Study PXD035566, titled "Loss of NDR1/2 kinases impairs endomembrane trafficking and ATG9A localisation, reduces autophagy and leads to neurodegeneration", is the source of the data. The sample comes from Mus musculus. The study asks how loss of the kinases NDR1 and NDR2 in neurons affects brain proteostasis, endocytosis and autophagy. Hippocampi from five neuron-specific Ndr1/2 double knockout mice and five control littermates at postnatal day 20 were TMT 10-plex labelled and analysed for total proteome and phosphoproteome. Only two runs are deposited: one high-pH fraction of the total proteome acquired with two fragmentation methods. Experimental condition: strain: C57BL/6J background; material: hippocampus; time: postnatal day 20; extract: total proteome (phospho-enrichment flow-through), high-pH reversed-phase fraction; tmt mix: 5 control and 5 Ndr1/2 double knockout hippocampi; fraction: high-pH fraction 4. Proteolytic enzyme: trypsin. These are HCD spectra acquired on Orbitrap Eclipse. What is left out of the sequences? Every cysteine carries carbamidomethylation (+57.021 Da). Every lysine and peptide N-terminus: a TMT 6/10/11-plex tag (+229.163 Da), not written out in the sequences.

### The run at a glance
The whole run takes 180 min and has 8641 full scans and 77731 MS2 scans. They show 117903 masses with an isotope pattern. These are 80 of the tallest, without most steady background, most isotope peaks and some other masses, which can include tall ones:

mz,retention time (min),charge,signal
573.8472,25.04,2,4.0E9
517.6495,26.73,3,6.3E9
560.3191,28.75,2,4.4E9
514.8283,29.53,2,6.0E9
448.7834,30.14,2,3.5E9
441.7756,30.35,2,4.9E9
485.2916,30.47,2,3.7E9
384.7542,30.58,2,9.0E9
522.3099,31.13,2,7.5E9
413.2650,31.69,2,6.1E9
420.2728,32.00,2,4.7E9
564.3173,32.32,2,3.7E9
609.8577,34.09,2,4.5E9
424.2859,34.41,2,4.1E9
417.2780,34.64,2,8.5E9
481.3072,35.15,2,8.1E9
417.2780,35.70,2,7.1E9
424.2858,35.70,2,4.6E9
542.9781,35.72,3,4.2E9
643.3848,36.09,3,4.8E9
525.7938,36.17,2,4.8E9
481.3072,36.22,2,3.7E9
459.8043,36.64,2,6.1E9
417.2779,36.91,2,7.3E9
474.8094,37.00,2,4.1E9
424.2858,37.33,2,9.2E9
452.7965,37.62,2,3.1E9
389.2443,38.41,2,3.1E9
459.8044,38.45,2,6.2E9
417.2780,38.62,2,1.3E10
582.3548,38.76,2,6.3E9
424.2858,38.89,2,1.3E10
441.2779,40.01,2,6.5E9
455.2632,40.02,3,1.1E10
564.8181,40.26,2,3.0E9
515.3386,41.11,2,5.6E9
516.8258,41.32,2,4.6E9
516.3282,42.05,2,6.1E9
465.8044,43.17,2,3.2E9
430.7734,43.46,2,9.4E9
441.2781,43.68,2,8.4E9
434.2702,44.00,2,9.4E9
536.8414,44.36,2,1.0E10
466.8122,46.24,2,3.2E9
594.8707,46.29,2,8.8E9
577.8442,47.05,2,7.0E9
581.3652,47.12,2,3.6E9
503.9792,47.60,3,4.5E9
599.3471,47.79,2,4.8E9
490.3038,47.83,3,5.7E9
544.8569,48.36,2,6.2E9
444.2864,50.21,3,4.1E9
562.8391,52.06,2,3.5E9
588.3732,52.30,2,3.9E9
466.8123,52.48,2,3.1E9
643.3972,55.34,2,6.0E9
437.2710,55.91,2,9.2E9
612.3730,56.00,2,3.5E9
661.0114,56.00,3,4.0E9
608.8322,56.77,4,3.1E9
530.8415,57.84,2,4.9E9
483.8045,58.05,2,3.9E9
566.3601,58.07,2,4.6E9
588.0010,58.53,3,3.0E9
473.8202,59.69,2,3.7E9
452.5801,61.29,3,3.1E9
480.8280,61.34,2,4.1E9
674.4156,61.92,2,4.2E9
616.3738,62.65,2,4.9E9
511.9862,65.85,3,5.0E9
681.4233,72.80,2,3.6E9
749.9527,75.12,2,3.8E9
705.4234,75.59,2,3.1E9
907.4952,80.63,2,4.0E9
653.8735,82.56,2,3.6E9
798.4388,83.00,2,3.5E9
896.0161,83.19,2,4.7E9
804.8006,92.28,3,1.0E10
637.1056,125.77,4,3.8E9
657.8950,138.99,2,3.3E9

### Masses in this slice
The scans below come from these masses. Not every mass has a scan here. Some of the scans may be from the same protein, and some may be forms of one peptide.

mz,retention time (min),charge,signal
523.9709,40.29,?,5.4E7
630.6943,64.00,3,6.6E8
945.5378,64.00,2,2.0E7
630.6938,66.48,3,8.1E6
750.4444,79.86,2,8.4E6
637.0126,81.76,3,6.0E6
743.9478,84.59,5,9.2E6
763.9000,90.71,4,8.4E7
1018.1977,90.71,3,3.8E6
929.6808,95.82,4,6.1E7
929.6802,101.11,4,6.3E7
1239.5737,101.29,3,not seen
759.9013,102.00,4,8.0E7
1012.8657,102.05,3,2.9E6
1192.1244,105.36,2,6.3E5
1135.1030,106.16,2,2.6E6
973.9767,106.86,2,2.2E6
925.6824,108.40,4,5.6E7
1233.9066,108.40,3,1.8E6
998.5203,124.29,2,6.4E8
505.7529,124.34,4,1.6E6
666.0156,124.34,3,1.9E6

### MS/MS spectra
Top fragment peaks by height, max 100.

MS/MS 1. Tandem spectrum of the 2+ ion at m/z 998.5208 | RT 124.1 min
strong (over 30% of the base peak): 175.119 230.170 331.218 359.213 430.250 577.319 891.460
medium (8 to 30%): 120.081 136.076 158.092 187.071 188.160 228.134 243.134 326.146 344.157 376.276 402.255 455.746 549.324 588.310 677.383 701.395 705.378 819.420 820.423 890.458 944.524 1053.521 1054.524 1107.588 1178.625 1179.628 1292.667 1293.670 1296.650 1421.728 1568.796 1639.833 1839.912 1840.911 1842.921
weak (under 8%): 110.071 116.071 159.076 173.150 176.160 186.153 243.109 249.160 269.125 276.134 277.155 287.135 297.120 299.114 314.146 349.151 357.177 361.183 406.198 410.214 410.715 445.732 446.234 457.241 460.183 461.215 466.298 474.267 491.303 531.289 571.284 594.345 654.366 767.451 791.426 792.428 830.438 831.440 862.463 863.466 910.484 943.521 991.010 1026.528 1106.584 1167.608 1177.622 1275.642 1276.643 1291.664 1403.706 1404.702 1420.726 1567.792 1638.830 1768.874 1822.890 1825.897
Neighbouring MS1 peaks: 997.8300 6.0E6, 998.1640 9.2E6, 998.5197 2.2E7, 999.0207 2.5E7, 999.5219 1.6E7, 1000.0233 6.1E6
Annotated peaks: 175.119: y1 | 361.183: y3 | 474.267: y4 | 531.289: y5 | 588.310: y6 | 701.395: y7 | 830.438: y8 | 943.521: y9 | 1106.584: y10 | 1177.622: y11 | 1291.664: y12 | 359.213: b1 | 430.250: b2 | 577.319: b3 | 705.378: b4 | 819.420: b5 | 890.458: b6 | 1053.521: b7 | 158.092: y1-NH3 | 287.135: y2-NH3 | 344.157: y3-NH3 | 457.241: y4-NH3 | 571.284: y6-NH3 | 331.218: a1 | 402.255: a2 | 549.324: a3 | 677.383: a4 | 791.426: a5 | 862.463: a6 | 159.076: internal-GE-CO | 187.071: internal-GE | 228.134: internal-LGG | 243.109: internal-QN | 243.134: internal-LE | 249.160: internal-YL-CO | 276.134: internal-FQ | 277.155: internal-YL | 314.146: internal-QNA | 349.151: internal-NAY | 357.177: internal-ELGG | 406.198: internal-YLE | 461.215: internal-AFQN | 120.081: imm F | 136.076: imm Y | 230.170: tag ion
Putative peptide: EAFQNAYLELGGLGER, very strong

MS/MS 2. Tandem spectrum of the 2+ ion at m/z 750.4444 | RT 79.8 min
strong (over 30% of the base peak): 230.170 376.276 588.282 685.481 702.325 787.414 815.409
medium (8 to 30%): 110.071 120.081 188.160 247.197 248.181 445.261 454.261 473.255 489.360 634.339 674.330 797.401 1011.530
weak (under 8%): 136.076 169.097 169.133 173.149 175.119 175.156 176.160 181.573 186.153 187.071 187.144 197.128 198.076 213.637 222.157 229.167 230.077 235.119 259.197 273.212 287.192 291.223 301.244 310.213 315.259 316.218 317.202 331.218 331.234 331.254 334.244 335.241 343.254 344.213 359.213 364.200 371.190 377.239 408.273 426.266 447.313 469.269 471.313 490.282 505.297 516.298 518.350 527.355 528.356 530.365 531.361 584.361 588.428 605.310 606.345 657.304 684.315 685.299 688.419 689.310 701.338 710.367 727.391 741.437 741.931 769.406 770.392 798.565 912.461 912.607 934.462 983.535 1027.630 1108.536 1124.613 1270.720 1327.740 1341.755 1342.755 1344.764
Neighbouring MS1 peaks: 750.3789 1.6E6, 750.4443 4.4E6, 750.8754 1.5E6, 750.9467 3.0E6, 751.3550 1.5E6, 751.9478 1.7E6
Annotated peaks: 376.276: y1 | 489.360: y2 | 588.428: y3 | 685.481: y4 | 798.565: y5 | 912.607: y6 | 1027.630: y7 | 287.192: b1 | 344.213: b2 | 473.255: b3 | 588.282: b4 | 702.325: b5 | 815.409: b6 | 912.461: b7 | 1011.530: b8 | 1124.613: b9 | 684.315: b5-H2O | 685.299: b5-NH3 | 797.401: b6-H2O | 259.197: a1 | 316.218: a2 | 445.261: a3 | 674.330: a5 | 787.414: a6 | 983.535: a8 | 741.437: parent-H2O++ | 741.931: parent-NH3++ | 169.133: internal-PV-CO | 187.071: internal-GQ(deam) | 197.128: internal-PV | 230.077: internal-DN | 310.213: internal-IPV | 230.170: tag ion
Putative peptide: GGQ(deam)DNIPVLK, very strong

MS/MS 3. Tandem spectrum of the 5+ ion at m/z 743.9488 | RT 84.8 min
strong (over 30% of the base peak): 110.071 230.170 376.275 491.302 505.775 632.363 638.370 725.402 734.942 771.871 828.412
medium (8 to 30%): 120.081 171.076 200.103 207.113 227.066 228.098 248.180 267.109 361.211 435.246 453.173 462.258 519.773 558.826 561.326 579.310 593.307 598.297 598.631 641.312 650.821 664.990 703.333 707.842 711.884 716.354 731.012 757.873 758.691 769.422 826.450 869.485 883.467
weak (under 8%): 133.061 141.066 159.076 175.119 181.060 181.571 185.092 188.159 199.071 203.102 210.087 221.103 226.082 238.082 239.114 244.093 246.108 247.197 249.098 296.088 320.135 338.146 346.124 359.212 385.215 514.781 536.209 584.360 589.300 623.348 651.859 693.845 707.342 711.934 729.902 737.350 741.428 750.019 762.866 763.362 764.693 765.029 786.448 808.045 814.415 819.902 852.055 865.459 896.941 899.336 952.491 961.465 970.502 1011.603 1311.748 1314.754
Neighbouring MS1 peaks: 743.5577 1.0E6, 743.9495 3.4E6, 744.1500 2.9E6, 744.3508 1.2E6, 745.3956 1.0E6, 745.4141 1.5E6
Annotated peaks: 376.275: y1 | 491.302: y2 | 638.370: y3 | 725.402: y4 | 826.450: y5 | 883.467: y6 | 970.502: y7 | 361.211: b1 | 462.258: b2 | 561.326: b3 | 632.363: b4 | 769.422: b5 | 385.215: b5++ | 865.459: y6-H2O | 952.491: y7-H2O | 598.297: y9-H2O++ | 741.428: a5 | 228.098: internal-SGT-H2O | 246.108: internal-SGT | 320.135: internal-HEA-H2O | 338.146: internal-HEA | 346.124: internal-TED | 453.173: internal-HEAD | 110.071: imm H | 120.081: imm F | 230.170: tag ion
Putative peptide: MTVAHM(ox)WFDNQIHEADTTEDQSGTSFDK, strong

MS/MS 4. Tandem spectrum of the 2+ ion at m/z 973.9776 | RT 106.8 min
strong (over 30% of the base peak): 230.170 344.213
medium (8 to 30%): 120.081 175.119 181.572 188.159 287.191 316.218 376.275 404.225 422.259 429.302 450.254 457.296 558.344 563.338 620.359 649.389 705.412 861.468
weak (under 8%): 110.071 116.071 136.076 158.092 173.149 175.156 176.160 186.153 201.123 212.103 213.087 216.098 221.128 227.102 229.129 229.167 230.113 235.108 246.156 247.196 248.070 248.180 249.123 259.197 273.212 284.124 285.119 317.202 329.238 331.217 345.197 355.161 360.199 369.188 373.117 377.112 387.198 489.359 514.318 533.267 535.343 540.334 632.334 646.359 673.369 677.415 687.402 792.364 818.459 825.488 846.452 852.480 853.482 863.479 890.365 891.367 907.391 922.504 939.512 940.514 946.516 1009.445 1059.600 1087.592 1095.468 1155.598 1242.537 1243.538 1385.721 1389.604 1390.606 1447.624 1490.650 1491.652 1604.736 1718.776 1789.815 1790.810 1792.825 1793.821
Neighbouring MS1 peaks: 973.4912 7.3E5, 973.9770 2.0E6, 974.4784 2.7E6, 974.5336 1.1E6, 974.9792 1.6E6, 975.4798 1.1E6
Annotated peaks: 175.119: y1 | 246.156: y2 | 404.225: y4 | 533.267: y5 | 632.334: y6 | 792.364: y7 | 907.391: y8 | 1095.468: y10 | 1242.537: y11 | 1389.604: y12 | 1490.650: y13 | 344.213: b1 | 457.296: b2 | 558.344: b3 | 705.412: b4 | 852.480: b5 | 939.512: b6 | 158.092: y1-NH3 | 229.129: y2-NH3 | 387.198: y4-NH3 | 890.365: y8-NH3 | 540.334: b3-H2O | 687.402: b4-H2O | 316.218: a1 | 429.302: a2 | 677.415: a4 | 212.103: internal-GTA-H2O | 230.113: internal-GTA | 377.112: internal-TN(deam)C | 120.081: imm F | 230.170: tag ion | 891.367: y8-NH3 isotope | 1243.538: y11 isotope
Putative peptide: NITFFSTN(deam)CVEGTAR, very strong

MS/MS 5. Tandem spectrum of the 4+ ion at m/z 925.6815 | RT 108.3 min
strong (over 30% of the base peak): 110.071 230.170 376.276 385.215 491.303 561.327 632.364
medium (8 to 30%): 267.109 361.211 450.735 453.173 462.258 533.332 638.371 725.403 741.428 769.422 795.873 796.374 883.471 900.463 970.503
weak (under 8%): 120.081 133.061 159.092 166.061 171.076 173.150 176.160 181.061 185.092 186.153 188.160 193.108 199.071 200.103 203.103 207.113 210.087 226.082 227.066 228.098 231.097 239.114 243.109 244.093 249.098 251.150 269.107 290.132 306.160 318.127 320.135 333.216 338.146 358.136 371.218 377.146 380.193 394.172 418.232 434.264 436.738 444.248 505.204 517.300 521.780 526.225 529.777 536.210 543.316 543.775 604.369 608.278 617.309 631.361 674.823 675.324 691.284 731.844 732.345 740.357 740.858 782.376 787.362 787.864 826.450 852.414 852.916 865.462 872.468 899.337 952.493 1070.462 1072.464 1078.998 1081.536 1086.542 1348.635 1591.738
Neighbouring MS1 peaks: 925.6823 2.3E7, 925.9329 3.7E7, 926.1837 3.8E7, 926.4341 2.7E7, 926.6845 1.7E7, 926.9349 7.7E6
Against scan 3, the neutral mass is about 16.01 Da lighter. Recurring here: that scan's b5++, y1, y2, y3, y4, y5, y6 and y7.
Annotated peaks: 376.276: y1 | 491.303: y2 | 638.371: y3 | 725.403: y4 | 826.450: y5 | 883.471: y6 | 970.503: y7 | 361.211: b1 | 462.258: b2 | 561.327: b3 | 632.364: b4 | 769.422: b5 | 385.215: b5++ | 900.463: b6 | 450.735: b6++ | 1086.542: b7 | 543.775: b7++ | 617.309: b8++ | 1348.635: b9 | 674.823: b9++ | 731.844: b10++ | 795.873: b11++ | 852.414: b12++ | 865.462: y6-H2O | 952.493: y7-H2O | 1081.536: y8-NH3 | 444.248: b2-H2O | 543.316: b3-H2O | 787.362: b11-NH3++ | 333.216: a1 | 434.264: a2 | 533.332: a3 | 604.369: a4 | 741.428: a5 | 872.468: a6 | 185.092: internal-TT-H2O | 203.103: internal-TT | 231.097: internal-TE | 239.114: internal-HE-CO | 243.109: internal-NQ | 244.093: internal-DQ | 249.098: internal-HE-H2O | 251.150: internal-IH | 267.109: internal-HE | 269.107: internal-HM | 290.132: internal-MW-CO | 318.127: internal-MW | 320.135: internal-HEA-H2O | 338.146: internal-HEA | 358.136: internal-DNQ | 377.146: internal-FDN | 380.193: internal-IHE | 453.173: internal-HEAD | 505.204: internal-FDNQ | 526.225: internal-AHMW | 110.071: imm H | 120.081: imm F | 159.092: imm W | 230.170: tag ion | 675.324: b9++ isotope | 732.345: b10++ isotope | 787.864: b11-NH3++ isotope | 796.374: b11++ isotope | 852.916: b12++ isotope
Putative peptide: MTVAHMWFDNQIHEADTTEDQSGTSFDK, very strong

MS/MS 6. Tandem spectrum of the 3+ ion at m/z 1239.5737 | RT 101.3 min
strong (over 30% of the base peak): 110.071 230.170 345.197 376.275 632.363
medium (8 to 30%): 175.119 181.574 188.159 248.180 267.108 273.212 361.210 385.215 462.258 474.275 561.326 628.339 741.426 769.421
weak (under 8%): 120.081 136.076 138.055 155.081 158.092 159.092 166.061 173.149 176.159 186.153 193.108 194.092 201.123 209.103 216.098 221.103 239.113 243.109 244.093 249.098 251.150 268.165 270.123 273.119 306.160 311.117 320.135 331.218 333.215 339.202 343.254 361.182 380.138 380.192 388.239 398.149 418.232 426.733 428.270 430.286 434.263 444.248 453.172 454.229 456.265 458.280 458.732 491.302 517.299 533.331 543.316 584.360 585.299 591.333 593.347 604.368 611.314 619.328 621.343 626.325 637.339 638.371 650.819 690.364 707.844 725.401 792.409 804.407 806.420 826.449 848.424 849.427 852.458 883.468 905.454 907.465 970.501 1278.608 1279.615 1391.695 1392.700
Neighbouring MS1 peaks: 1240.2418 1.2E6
Annotated peaks: 376.275: y1 | 491.302: y2 | 638.371: y3 | 725.401: y4 | 826.449: y5 | 883.468: y6 | 970.501: y7 | 361.210: b1 | 462.258: b2 | 561.326: b3 | 632.363: b4 | 769.421: b5 | 385.215: b5++ | 458.732: b6++ | 474.275: y2-NH3 | 621.343: y3-NH3 | 444.248: b2-H2O | 543.316: b3-H2O | 852.458: b6-CH4SO | 333.215: a1 | 434.263: a2 | 533.331: a3 | 604.368: a4 | 741.426: a5 | 273.119: internal-QSG | 380.192: internal-IHE | 453.172: internal-HEAD | 110.071: imm H | 120.081: imm F | 159.092: imm W | 230.170: tag ion
Putative peptide: MTVAHM(ox)WFDNQIHEADTTEDQSGTSFDK with an M+1 precursor, strong; or MTVAHMW(ox)FDNQIHEADTTEDQSGTSFDK with an M+1 precursor, very weak

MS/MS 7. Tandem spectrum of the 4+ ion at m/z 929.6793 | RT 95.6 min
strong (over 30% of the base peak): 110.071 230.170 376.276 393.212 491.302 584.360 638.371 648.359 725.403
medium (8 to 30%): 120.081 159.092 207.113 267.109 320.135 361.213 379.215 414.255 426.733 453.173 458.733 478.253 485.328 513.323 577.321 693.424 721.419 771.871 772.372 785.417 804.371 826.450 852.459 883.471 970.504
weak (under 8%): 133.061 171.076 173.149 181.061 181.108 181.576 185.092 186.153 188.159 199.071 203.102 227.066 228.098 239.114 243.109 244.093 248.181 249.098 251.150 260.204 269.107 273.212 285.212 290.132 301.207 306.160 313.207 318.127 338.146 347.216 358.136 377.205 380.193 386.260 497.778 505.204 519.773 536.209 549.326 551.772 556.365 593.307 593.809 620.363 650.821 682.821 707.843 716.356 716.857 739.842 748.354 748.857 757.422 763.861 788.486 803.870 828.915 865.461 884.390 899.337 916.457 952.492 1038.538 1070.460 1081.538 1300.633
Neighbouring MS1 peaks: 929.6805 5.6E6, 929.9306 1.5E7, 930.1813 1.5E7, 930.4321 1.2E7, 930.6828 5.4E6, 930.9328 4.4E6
Same neutral mass as scan 3, at another charge, but 11 min later. A modification may sit on another residue here, which would move the fragments between the two sites. Shared peaks include that scan's y1, y2, y3, y4, y5, y6 and y7.
Annotated peaks: 376.276: y1 | 491.302: y2 | 638.371: y3 | 725.403: y4 | 826.450: y5 | 883.471: y6 | 970.504: y7 | 377.205: b1 | 478.253: b2 | 577.321: b3 | 648.359: b4 | 785.417: b5 | 393.212: b5++ | 916.457: b6 | 458.733: b6++ | 551.772: b7++ | 682.821: b9++ | 739.842: b10++ | 803.870: b11++ | 620.363: y3-H2O | 865.461: y6-H2O | 952.492: y7-H2O | 1081.538: y8-NH3 | 763.861: y12-H2O++ | 414.255: b2-CH4SO | 513.323: b3-CH4SO | 584.360: b4-CH4SO | 721.419: b5-CH4SO | 852.459: b6-CH4SO | 1038.538: b7-CH4SO | 1300.633: b9-CH4SO | 549.326: a3 | 757.422: a5 | 185.092: internal-TT-H2O | 203.102: internal-TT | 239.114: internal-HE-CO | 243.109: internal-NQ | 244.093: internal-DQ | 249.098: internal-HE-H2O | 251.150: internal-IH | 267.109: internal-HE | 269.107: internal-HM | 290.132: internal-MW-CO | 318.127: internal-MW | 320.135: internal-HEA-H2O | 338.146: internal-HEA | 358.136: internal-DNQ | 380.193: internal-IHE | 453.173: internal-HEAD | 505.204: internal-FDNQ | 110.071: imm H | 120.081: imm F | 159.092: imm W | 230.170: tag ion | 804.371: b11++ isotope
Putative peptide: M(ox)TVAHMWFDNQIHEADTTEDQSGTSFDK, very strong

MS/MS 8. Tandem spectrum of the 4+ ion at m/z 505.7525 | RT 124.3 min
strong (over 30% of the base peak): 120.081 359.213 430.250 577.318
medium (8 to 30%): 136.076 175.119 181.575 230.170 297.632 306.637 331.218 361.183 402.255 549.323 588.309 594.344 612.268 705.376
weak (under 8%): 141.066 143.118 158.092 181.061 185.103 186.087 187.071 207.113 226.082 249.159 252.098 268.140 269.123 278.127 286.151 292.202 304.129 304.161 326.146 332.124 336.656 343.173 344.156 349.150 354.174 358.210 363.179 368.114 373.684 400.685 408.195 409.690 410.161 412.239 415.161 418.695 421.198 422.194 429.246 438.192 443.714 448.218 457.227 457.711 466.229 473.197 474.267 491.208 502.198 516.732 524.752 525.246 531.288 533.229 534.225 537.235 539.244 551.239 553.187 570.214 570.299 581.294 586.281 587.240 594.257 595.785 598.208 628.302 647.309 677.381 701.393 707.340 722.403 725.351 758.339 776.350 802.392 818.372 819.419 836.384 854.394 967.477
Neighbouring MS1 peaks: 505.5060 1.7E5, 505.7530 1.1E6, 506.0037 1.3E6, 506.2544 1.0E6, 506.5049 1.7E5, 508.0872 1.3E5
Annotated peaks: nothing assigned
Putative peptide: not identified

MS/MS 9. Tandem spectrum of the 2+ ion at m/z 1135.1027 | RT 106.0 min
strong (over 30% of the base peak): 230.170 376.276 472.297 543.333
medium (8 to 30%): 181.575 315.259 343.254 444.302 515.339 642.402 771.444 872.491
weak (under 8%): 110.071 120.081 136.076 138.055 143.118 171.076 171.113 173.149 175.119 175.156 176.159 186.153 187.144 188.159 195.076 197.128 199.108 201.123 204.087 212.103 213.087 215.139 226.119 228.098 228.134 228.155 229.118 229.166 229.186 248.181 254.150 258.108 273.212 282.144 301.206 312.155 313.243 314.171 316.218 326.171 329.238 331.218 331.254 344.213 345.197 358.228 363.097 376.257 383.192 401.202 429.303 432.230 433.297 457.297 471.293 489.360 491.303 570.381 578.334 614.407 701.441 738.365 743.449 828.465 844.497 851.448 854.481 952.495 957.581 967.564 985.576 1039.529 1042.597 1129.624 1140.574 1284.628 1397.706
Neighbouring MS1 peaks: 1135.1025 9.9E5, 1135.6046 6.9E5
Annotated peaks: 376.276: y1 | 491.303: y2 | 578.334: y3 | 738.365: y4 | 851.448: y5 | 952.495: y6 | 1039.529: y7 | 1140.574: y8 | 1284.628: y10 | 1397.706: y11 | 343.254: b1 | 472.297: b2 | 543.333: b3 | 642.402: b4 | 771.444: b5 | 872.491: b6 | 985.576: b7 | 1042.597: b8 | 1129.624: b9 | 854.481: b6-H2O | 967.564: b7-H2O | 315.259: a1 | 444.302: a2 | 515.339: a3 | 614.407: a4 | 743.449: a5 | 844.497: a6 | 957.581: a7 | 143.118: internal-AV-CO | 171.113: internal-AV | 187.144: internal-TL-CO | 197.128: internal-TL-H2O | 201.123: internal-VE-CO | 215.139: internal-TL | 229.118: internal-VE | 363.097: internal-CSD | 401.202: internal-AVET | 230.170: tag ion
Putative peptide: LEAVETLGSTSTICSDK, very strong

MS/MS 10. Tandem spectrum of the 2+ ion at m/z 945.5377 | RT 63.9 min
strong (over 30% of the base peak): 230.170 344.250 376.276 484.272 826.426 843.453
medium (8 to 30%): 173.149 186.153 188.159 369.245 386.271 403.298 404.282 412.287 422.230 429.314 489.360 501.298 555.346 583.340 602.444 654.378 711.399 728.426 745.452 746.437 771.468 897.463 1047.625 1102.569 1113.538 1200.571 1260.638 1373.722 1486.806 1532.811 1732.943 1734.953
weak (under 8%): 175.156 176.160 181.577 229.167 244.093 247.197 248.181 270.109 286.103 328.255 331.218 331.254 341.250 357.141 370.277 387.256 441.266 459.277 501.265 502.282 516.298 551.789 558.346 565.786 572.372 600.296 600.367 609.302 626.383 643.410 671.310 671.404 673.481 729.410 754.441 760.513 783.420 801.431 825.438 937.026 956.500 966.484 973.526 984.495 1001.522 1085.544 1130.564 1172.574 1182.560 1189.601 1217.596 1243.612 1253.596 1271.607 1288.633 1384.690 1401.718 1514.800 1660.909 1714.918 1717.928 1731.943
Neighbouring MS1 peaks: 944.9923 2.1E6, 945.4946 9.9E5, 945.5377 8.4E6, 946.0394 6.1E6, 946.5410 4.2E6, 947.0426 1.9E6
Annotated peaks: 376.276: y1 | 489.360: y2 | 602.444: y3 | 673.481: y4 | 760.513: y5 | 1047.625: y8 | 386.271: b1 | 501.298: b2 | 600.367: b3 | 671.404: b4 | 728.426: b5 | 843.453: b6 | 1001.522: b8 | 501.265: b8++ | 1130.564: b9 | 565.786: b9++ | 1217.596: b10 | 609.302: b10++ | 1288.633: b11 | 1401.718: b12 | 1514.800: b13 | 1486.806: y13-H2O | 484.272: b2-NH3 | 583.340: b3-NH3 | 654.378: b4-NH3 | 711.399: b5-NH3 | 825.438: b6-H2O | 826.426: b6-NH3 | 897.463: b7-NH3 | 984.495: b8-NH3 | 1113.538: b9-NH3 | 1200.571: b10-NH3 | 600.296: b10-H2O++ | 1271.607: b11-NH3 | 1384.690: b12-NH3 | 572.372: a3 | 643.410: a4 | 973.526: a8 | 1102.569: a9 | 1189.601: a10 | 1260.638: a11 | 1373.722: a12 | 937.026: parent-NH3++ | 244.093: internal-AGD | 230.170: tag ion
Putative peptide: RDVAGDASESALLK, very strong

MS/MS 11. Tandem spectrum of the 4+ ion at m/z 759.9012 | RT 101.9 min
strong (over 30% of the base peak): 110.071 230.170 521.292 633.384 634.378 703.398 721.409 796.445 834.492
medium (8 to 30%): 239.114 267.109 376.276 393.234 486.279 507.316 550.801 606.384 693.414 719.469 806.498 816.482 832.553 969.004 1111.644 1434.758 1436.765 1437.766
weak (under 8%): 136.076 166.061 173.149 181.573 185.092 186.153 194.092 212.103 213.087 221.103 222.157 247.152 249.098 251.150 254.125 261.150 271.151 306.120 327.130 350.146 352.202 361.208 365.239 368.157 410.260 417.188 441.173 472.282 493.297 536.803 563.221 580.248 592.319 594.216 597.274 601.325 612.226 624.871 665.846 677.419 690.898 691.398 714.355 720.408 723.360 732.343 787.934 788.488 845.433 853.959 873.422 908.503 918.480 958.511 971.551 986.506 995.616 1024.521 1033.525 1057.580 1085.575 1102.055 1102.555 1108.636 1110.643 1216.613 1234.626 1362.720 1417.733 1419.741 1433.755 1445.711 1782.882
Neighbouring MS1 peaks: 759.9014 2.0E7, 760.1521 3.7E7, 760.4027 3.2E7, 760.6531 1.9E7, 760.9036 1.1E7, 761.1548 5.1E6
Annotated peaks: 376.276: y1 | 507.316: y2 | 606.384: y3 | 719.469: y4 | 832.553: y5 | 995.616: y6 | 633.384: y8++ | 690.898: y9++ | 796.445: y11++ | 853.959: y12++ | 918.480: y13++ | 969.004: y14++ | 1033.525: y15++ | 1102.055: y16++ | 393.234: b1 | 521.292: b2 | 634.378: b3 | 721.409: b4 | 834.492: b5 | 971.551: b6 | 486.279: b6++ | 550.801: b7++ | 601.325: b8++ | 665.846: b9++ | 1445.711: b10 | 723.360: b10++ | 624.871: y8-NH3++ | 787.934: y11-NH3++ | 1024.521: y15-H2O++ | 703.398: b4-H2O | 816.482: b5-H2O | 592.319: b8-H2O++ | 714.355: b10-H2O++ | 365.239: a1 | 493.297: a2 | 693.414: a4 | 806.498: a5 | 185.092: internal-DP-CO | 212.103: internal-PN | 213.087: internal-DP | 239.114: internal-HE-CO | 249.098: internal-HE-H2O | 251.150: internal-IH | 267.109: internal-HE | 271.151: internal-NR | 327.130: internal-DPN | 350.146: internal-HET-H2O | 368.157: internal-HET | 441.173: internal-PNDN | 597.274: internal-PNDNR | 110.071: imm H | 136.076: imm Y | 230.170: tag ion | 1102.555: y16++ isotope
Putative peptide: YQLSIHETEDPNDNRYLLVMK, very strong

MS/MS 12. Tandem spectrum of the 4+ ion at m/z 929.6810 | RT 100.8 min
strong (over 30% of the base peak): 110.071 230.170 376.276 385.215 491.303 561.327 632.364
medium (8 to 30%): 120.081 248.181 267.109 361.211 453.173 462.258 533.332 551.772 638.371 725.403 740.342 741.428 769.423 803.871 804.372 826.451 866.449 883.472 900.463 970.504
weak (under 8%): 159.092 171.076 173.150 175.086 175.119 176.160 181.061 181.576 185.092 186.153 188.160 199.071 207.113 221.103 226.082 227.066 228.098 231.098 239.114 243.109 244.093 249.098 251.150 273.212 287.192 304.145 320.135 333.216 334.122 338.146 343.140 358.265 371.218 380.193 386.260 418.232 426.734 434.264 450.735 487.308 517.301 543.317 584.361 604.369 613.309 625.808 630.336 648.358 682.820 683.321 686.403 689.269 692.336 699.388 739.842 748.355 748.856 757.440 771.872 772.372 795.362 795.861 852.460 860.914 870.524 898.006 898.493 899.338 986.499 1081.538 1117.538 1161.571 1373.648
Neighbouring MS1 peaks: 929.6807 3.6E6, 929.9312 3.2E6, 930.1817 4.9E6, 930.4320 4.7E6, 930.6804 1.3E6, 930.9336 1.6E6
Same precursor as scan 7, but 5 min later. A modification may sit on another residue here, which would move the fragments between the two sites. Shared peaks include that scan's b11++, y1, y2, y3, y4, y5, y6 and y7.
Annotated peaks: 376.276: y1 | 491.303: y2 | 638.371: y3 | 725.403: y4 | 826.451: y5 | 883.472: y6 | 970.504: y7 | 361.211: b1 | 462.258: b2 | 561.327: b3 | 632.364: b4 | 769.423: b5 | 385.215: b5++ | 551.772: b7++ | 682.820: b9++ | 739.842: b10++ | 803.871: b11++ | 358.265: y1-H2O | 866.449: y6-NH3 | 1081.538: y8-NH3 | 543.317: b3-H2O | 852.460: b6-CH4SO | 795.362: b11-NH3++ | 333.216: a1 | 434.264: a2 | 533.332: a3 | 604.369: a4 | 741.428: a5 | 231.098: internal-TE | 239.114: internal-HE-CO | 243.109: internal-NQ | 244.093: internal-DQ | 249.098: internal-HE-H2O | 251.150: internal-IH | 267.109: internal-HE | 320.135: internal-HEA-H2O | 334.122: internal-M(ox)W | 338.146: internal-HEA | 380.193: internal-IHE | 453.173: internal-HEAD | 110.071: imm H | 120.081: imm F | 159.092: imm W | 230.170: tag ion | 683.321: b9++ isotope | 740.342: b10++ isotope | 795.861: b11-NH3++ isotope | 804.372: b11++ isotope
Putative peptide: MTVAHM(ox)WFDNQIHEADTTEDQSGTSFDK, moderate; or MTVAHMW(ox)FDNQIHEADTTEDQSGTSFDK, very weak

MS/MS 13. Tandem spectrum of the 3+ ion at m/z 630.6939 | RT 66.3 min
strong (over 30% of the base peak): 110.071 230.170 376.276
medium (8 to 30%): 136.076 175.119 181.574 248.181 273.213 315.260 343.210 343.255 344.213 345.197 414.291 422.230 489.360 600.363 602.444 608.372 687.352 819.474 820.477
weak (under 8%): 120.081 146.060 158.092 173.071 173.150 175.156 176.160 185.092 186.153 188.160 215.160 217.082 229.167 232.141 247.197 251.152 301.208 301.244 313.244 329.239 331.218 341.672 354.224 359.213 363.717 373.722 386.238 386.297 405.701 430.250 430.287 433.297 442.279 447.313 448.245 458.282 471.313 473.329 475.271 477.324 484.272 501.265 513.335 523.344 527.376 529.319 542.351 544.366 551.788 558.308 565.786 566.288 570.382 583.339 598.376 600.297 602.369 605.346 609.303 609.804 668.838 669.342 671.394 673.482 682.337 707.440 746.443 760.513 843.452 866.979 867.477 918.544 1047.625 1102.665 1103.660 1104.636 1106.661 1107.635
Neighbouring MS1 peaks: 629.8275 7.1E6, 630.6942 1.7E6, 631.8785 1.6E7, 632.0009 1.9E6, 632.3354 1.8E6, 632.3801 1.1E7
The same neutral mass as scan 10, at another charge, but 2 min later. The peaks in common include scan 10's b9++, b10++, y1, y2, y3, y4, y5 and y8.
Annotated peaks: 376.276: y1 | 489.360: y2 | 602.444: y3 | 673.482: y4 | 760.513: y5 | 1047.625: y8 | 251.152: b2++ | 600.363: b3 | 843.452: b6 | 422.230: b6++ | 501.265: b8++ | 565.786: b9++ | 609.303: b10++ | 484.272: b2-NH3 | 583.339: b3-NH3 | 600.297: b10-H2O++ | 230.170: tag ion | 566.288: b9++ isotope | 609.804: b10++ isotope
Putative peptide: RDVAGDASESALLK, very strong

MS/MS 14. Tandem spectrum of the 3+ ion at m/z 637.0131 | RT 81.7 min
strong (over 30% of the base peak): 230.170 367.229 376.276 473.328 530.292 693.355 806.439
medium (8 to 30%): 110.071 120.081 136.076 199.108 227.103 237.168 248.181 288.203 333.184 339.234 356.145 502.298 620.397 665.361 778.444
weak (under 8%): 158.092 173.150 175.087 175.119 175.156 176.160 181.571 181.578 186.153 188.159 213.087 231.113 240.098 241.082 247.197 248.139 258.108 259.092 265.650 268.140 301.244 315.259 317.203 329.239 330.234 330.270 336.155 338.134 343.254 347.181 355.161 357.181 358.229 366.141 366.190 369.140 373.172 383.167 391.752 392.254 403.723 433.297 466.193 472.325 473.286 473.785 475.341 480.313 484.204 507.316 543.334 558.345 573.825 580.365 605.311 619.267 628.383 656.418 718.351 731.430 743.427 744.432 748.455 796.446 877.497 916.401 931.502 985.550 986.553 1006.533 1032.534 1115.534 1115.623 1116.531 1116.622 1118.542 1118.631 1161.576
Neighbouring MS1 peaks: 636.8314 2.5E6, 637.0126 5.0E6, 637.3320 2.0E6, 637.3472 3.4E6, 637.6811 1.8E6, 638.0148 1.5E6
Annotated peaks: 376.276: y1 | 473.328: y2 | 237.168: y2++ | 620.397: y3 | 748.455: y4 | 877.497: y5 | 1006.533: y6 | 367.229: b1 | 530.292: b2 | 265.650: b2++ | 693.355: b3 | 347.181: b3++ | 806.439: b4 | 403.723: b4++ | 1032.534: b6 | 1161.576: b7 | 731.430: y4-NH3 | 339.234: a1 | 502.298: a2 | 665.361: a3 | 778.444: a4 | 199.108: internal-PE-CO | 227.103: internal-PE | 240.098: internal-EQ-H2O | 241.082: internal-EE-H2O | 258.108: internal-EQ | 259.092: internal-EE | 338.134: internal-PEE-H2O | 356.145: internal-PEE | 484.204: internal-PEEQ | 110.071: imm H | 120.081: imm F | 136.076: imm Y | 230.170: tag ion
Putative peptide: HYYLPEEQFPK, very strong

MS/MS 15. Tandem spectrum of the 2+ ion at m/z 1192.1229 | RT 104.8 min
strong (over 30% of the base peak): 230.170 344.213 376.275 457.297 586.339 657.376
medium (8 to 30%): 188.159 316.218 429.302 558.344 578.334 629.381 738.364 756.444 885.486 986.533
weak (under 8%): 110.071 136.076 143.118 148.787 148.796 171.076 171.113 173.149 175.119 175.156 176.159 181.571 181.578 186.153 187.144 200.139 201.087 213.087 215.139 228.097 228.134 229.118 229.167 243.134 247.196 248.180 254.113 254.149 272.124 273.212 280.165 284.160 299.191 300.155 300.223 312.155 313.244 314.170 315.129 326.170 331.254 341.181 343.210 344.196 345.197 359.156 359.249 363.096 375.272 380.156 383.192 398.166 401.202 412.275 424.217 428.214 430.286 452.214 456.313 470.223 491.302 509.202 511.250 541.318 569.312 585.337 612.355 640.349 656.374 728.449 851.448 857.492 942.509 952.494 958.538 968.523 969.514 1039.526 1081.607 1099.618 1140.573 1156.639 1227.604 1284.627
Against scan 9, the neutral mass is about 114.04 Da heavier. Shared peaks include that scan's y2, y3, y4, y5, y6, y7, y8 and y10. Shifted by that mass: scan 9's b1 to 457.297 (b2 here), b2 to 586.339 (b3 here), b3 to 657.376 (b4 here), b4 to 756.444 (b5 here), b5 to 885.486 (b6 here).
Annotated peaks: 376.275: y1 | 491.302: y2 | 578.334: y3 | 738.364: y4 | 851.448: y5 | 952.494: y6 | 1039.526: y7 | 1140.573: y8 | 1227.604: y9 | 1284.627: y10 | 344.213: b1 | 457.297: b2 | 586.339: b3 | 657.376: b4 | 756.444: b5 | 885.486: b6 | 986.533: b7 | 1099.618: b8 | 1156.639: b9 | 359.249: y1-NH3 | 569.312: b3-NH3 | 640.349: b4-NH3 | 968.523: b7-H2O | 969.514: b7-NH3 | 1081.607: b8-H2O | 316.218: a1 | 429.302: a2 | 558.344: a3 | 629.381: a4 | 728.449: a5 | 857.492: a6 | 958.538: a7 | 143.118: internal-AV-CO | 171.113: internal-AV | 187.144: internal-TL-CO | 201.087: internal-EA | 215.139: internal-TL | 229.118: internal-VE | 243.134: internal-LE | 300.155: internal-EAV | 314.170: internal-LEA | 363.096: internal-CSD | 401.202: internal-AVET | 230.170: tag ion
Putative peptide: NLEAVETLGSTSTICSDK, very strong

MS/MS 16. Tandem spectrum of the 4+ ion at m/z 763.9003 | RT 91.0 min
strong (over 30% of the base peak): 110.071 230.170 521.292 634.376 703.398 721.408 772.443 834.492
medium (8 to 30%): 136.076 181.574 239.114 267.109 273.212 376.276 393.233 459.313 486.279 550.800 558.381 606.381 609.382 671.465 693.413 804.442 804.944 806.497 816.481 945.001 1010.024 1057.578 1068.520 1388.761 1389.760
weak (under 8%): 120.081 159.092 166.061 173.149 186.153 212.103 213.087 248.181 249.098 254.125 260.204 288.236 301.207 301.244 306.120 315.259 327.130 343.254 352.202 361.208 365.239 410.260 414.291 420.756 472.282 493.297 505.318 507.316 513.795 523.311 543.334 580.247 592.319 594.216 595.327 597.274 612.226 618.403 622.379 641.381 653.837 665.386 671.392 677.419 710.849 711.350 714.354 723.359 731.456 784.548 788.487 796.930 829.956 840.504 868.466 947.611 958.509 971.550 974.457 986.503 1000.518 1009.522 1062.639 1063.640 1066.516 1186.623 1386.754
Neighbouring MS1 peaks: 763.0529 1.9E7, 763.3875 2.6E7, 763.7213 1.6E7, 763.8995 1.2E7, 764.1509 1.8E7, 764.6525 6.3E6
Compared with scan 11, the neutral mass is about 16.00 Da heavier. Shared peaks include scan 11's b3, b4, b5, b6, b6++, b7++, b10++ and y1. Shifted by that mass, divided by the ion's charge: scan 11's y2 to 523.311, y3 to 622.379, y8++ to 641.381, y11++ to 804.442.
Annotated peaks: 376.276: y1 | 523.311: y2 | 622.379: y3 | 641.381: y8++ | 804.442: y11++ | 393.233: b1 | 521.292: b2 | 634.376: b3 | 721.408: b4 | 834.492: b5 | 971.550: b6 | 486.279: b6++ | 550.800: b7++ | 723.359: b10++ | 459.313: y2-CH4SO | 558.381: y3-CH4SO | 671.465: y4-CH4SO | 784.548: y5-CH4SO | 947.611: y6-CH4SO | 609.382: y8-CH4SO++ | 772.443: y11-CH4SO++ | 703.398: b4-H2O | 816.481: b5-H2O | 592.319: b8-H2O++ | 714.354: b10-H2O++ | 365.239: a1 | 493.297: a2 | 606.381: a3 | 693.413: a4 | 806.497: a5 | 212.103: internal-PN | 213.087: internal-DP | 239.114: internal-HE-CO | 249.098: internal-HE-H2O | 267.109: internal-HE | 327.130: internal-DPN | 597.274: internal-PNDNR | 110.071: imm H | 136.076: imm Y | 230.170: tag ion | 804.944: y11++ isotope
Putative peptide: YQLSIHETEDPNDNRYLLVM(ox)K, very strong

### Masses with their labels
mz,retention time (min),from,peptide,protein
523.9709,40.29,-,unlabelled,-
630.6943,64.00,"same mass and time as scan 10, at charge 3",RDVAGDASESALLK,Atp1a3
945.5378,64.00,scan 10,RDVAGDASESALLK,Atp1a3
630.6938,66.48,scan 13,RDVAGDASESALLK,Atp1a3
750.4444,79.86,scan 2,GGQ(deam)DNIPVLK,Atp1a3
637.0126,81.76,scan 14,HYYLPEEQFPK,Atp1a3
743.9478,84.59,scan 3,MTVAHM(ox)WFDNQIHEADTTEDQSGTSFDK,Atp1a3
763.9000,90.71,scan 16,YQLSIHETEDPNDNRYLLVM(ox)K,Atp1a3
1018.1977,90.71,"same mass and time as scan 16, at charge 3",YQLSIHETEDPNDNRYLLVM(ox)K,Atp1a3
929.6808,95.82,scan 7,M(ox)TVAHMWFDNQIHEADTTEDQSGTSFDK,Atp1a3
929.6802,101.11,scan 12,MTVAHM(ox)WFDNQIHEADTTEDQSGTSFDK (site uncertain),Atp1a3
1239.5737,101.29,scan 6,MTVAHM(ox)WFDNQIHEADTTEDQSGTSFDK with an M+1 precursor (site uncertain),Atp1a3
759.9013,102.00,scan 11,YQLSIHETEDPNDNRYLLVMK,Atp1a3
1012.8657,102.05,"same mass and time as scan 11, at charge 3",YQLSIHETEDPNDNRYLLVMK,Atp1a3
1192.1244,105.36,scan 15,NLEAVETLGSTSTICSDK,Atp1a3 (or a close relative)
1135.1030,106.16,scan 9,LEAVETLGSTSTICSDK,Atp1a3 (or a close relative)
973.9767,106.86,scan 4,NITFFSTN(deam)CVEGTAR,Atp1a3
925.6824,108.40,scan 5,MTVAHMWFDNQIHEADTTEDQSGTSFDK,Atp1a3
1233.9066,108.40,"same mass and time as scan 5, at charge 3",MTVAHMWFDNQIHEADTTEDQSGTSFDK,Atp1a3
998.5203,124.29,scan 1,EAFQNAYLELGGLGER,Atp1a3
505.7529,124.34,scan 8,unlabelled,-
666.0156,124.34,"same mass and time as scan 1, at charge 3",EAFQNAYLELGGLGER,Atp1a3

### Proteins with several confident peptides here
- Scans 1, 2, 3, 4, 5, 6, 7, 9, 10, 11, 12, 13, 14, 15 and 16: 9 peptides of Sodium/potassium-transporting ATPase subunit alpha-3 (Atp1a3, Q6PIC6). These scans cover residues 231-245, 350-367, 376-403, 425-448, 478-498, 526-541 and 547-557 of its 1013 residues. 2 of the peptides could also come from a close relative.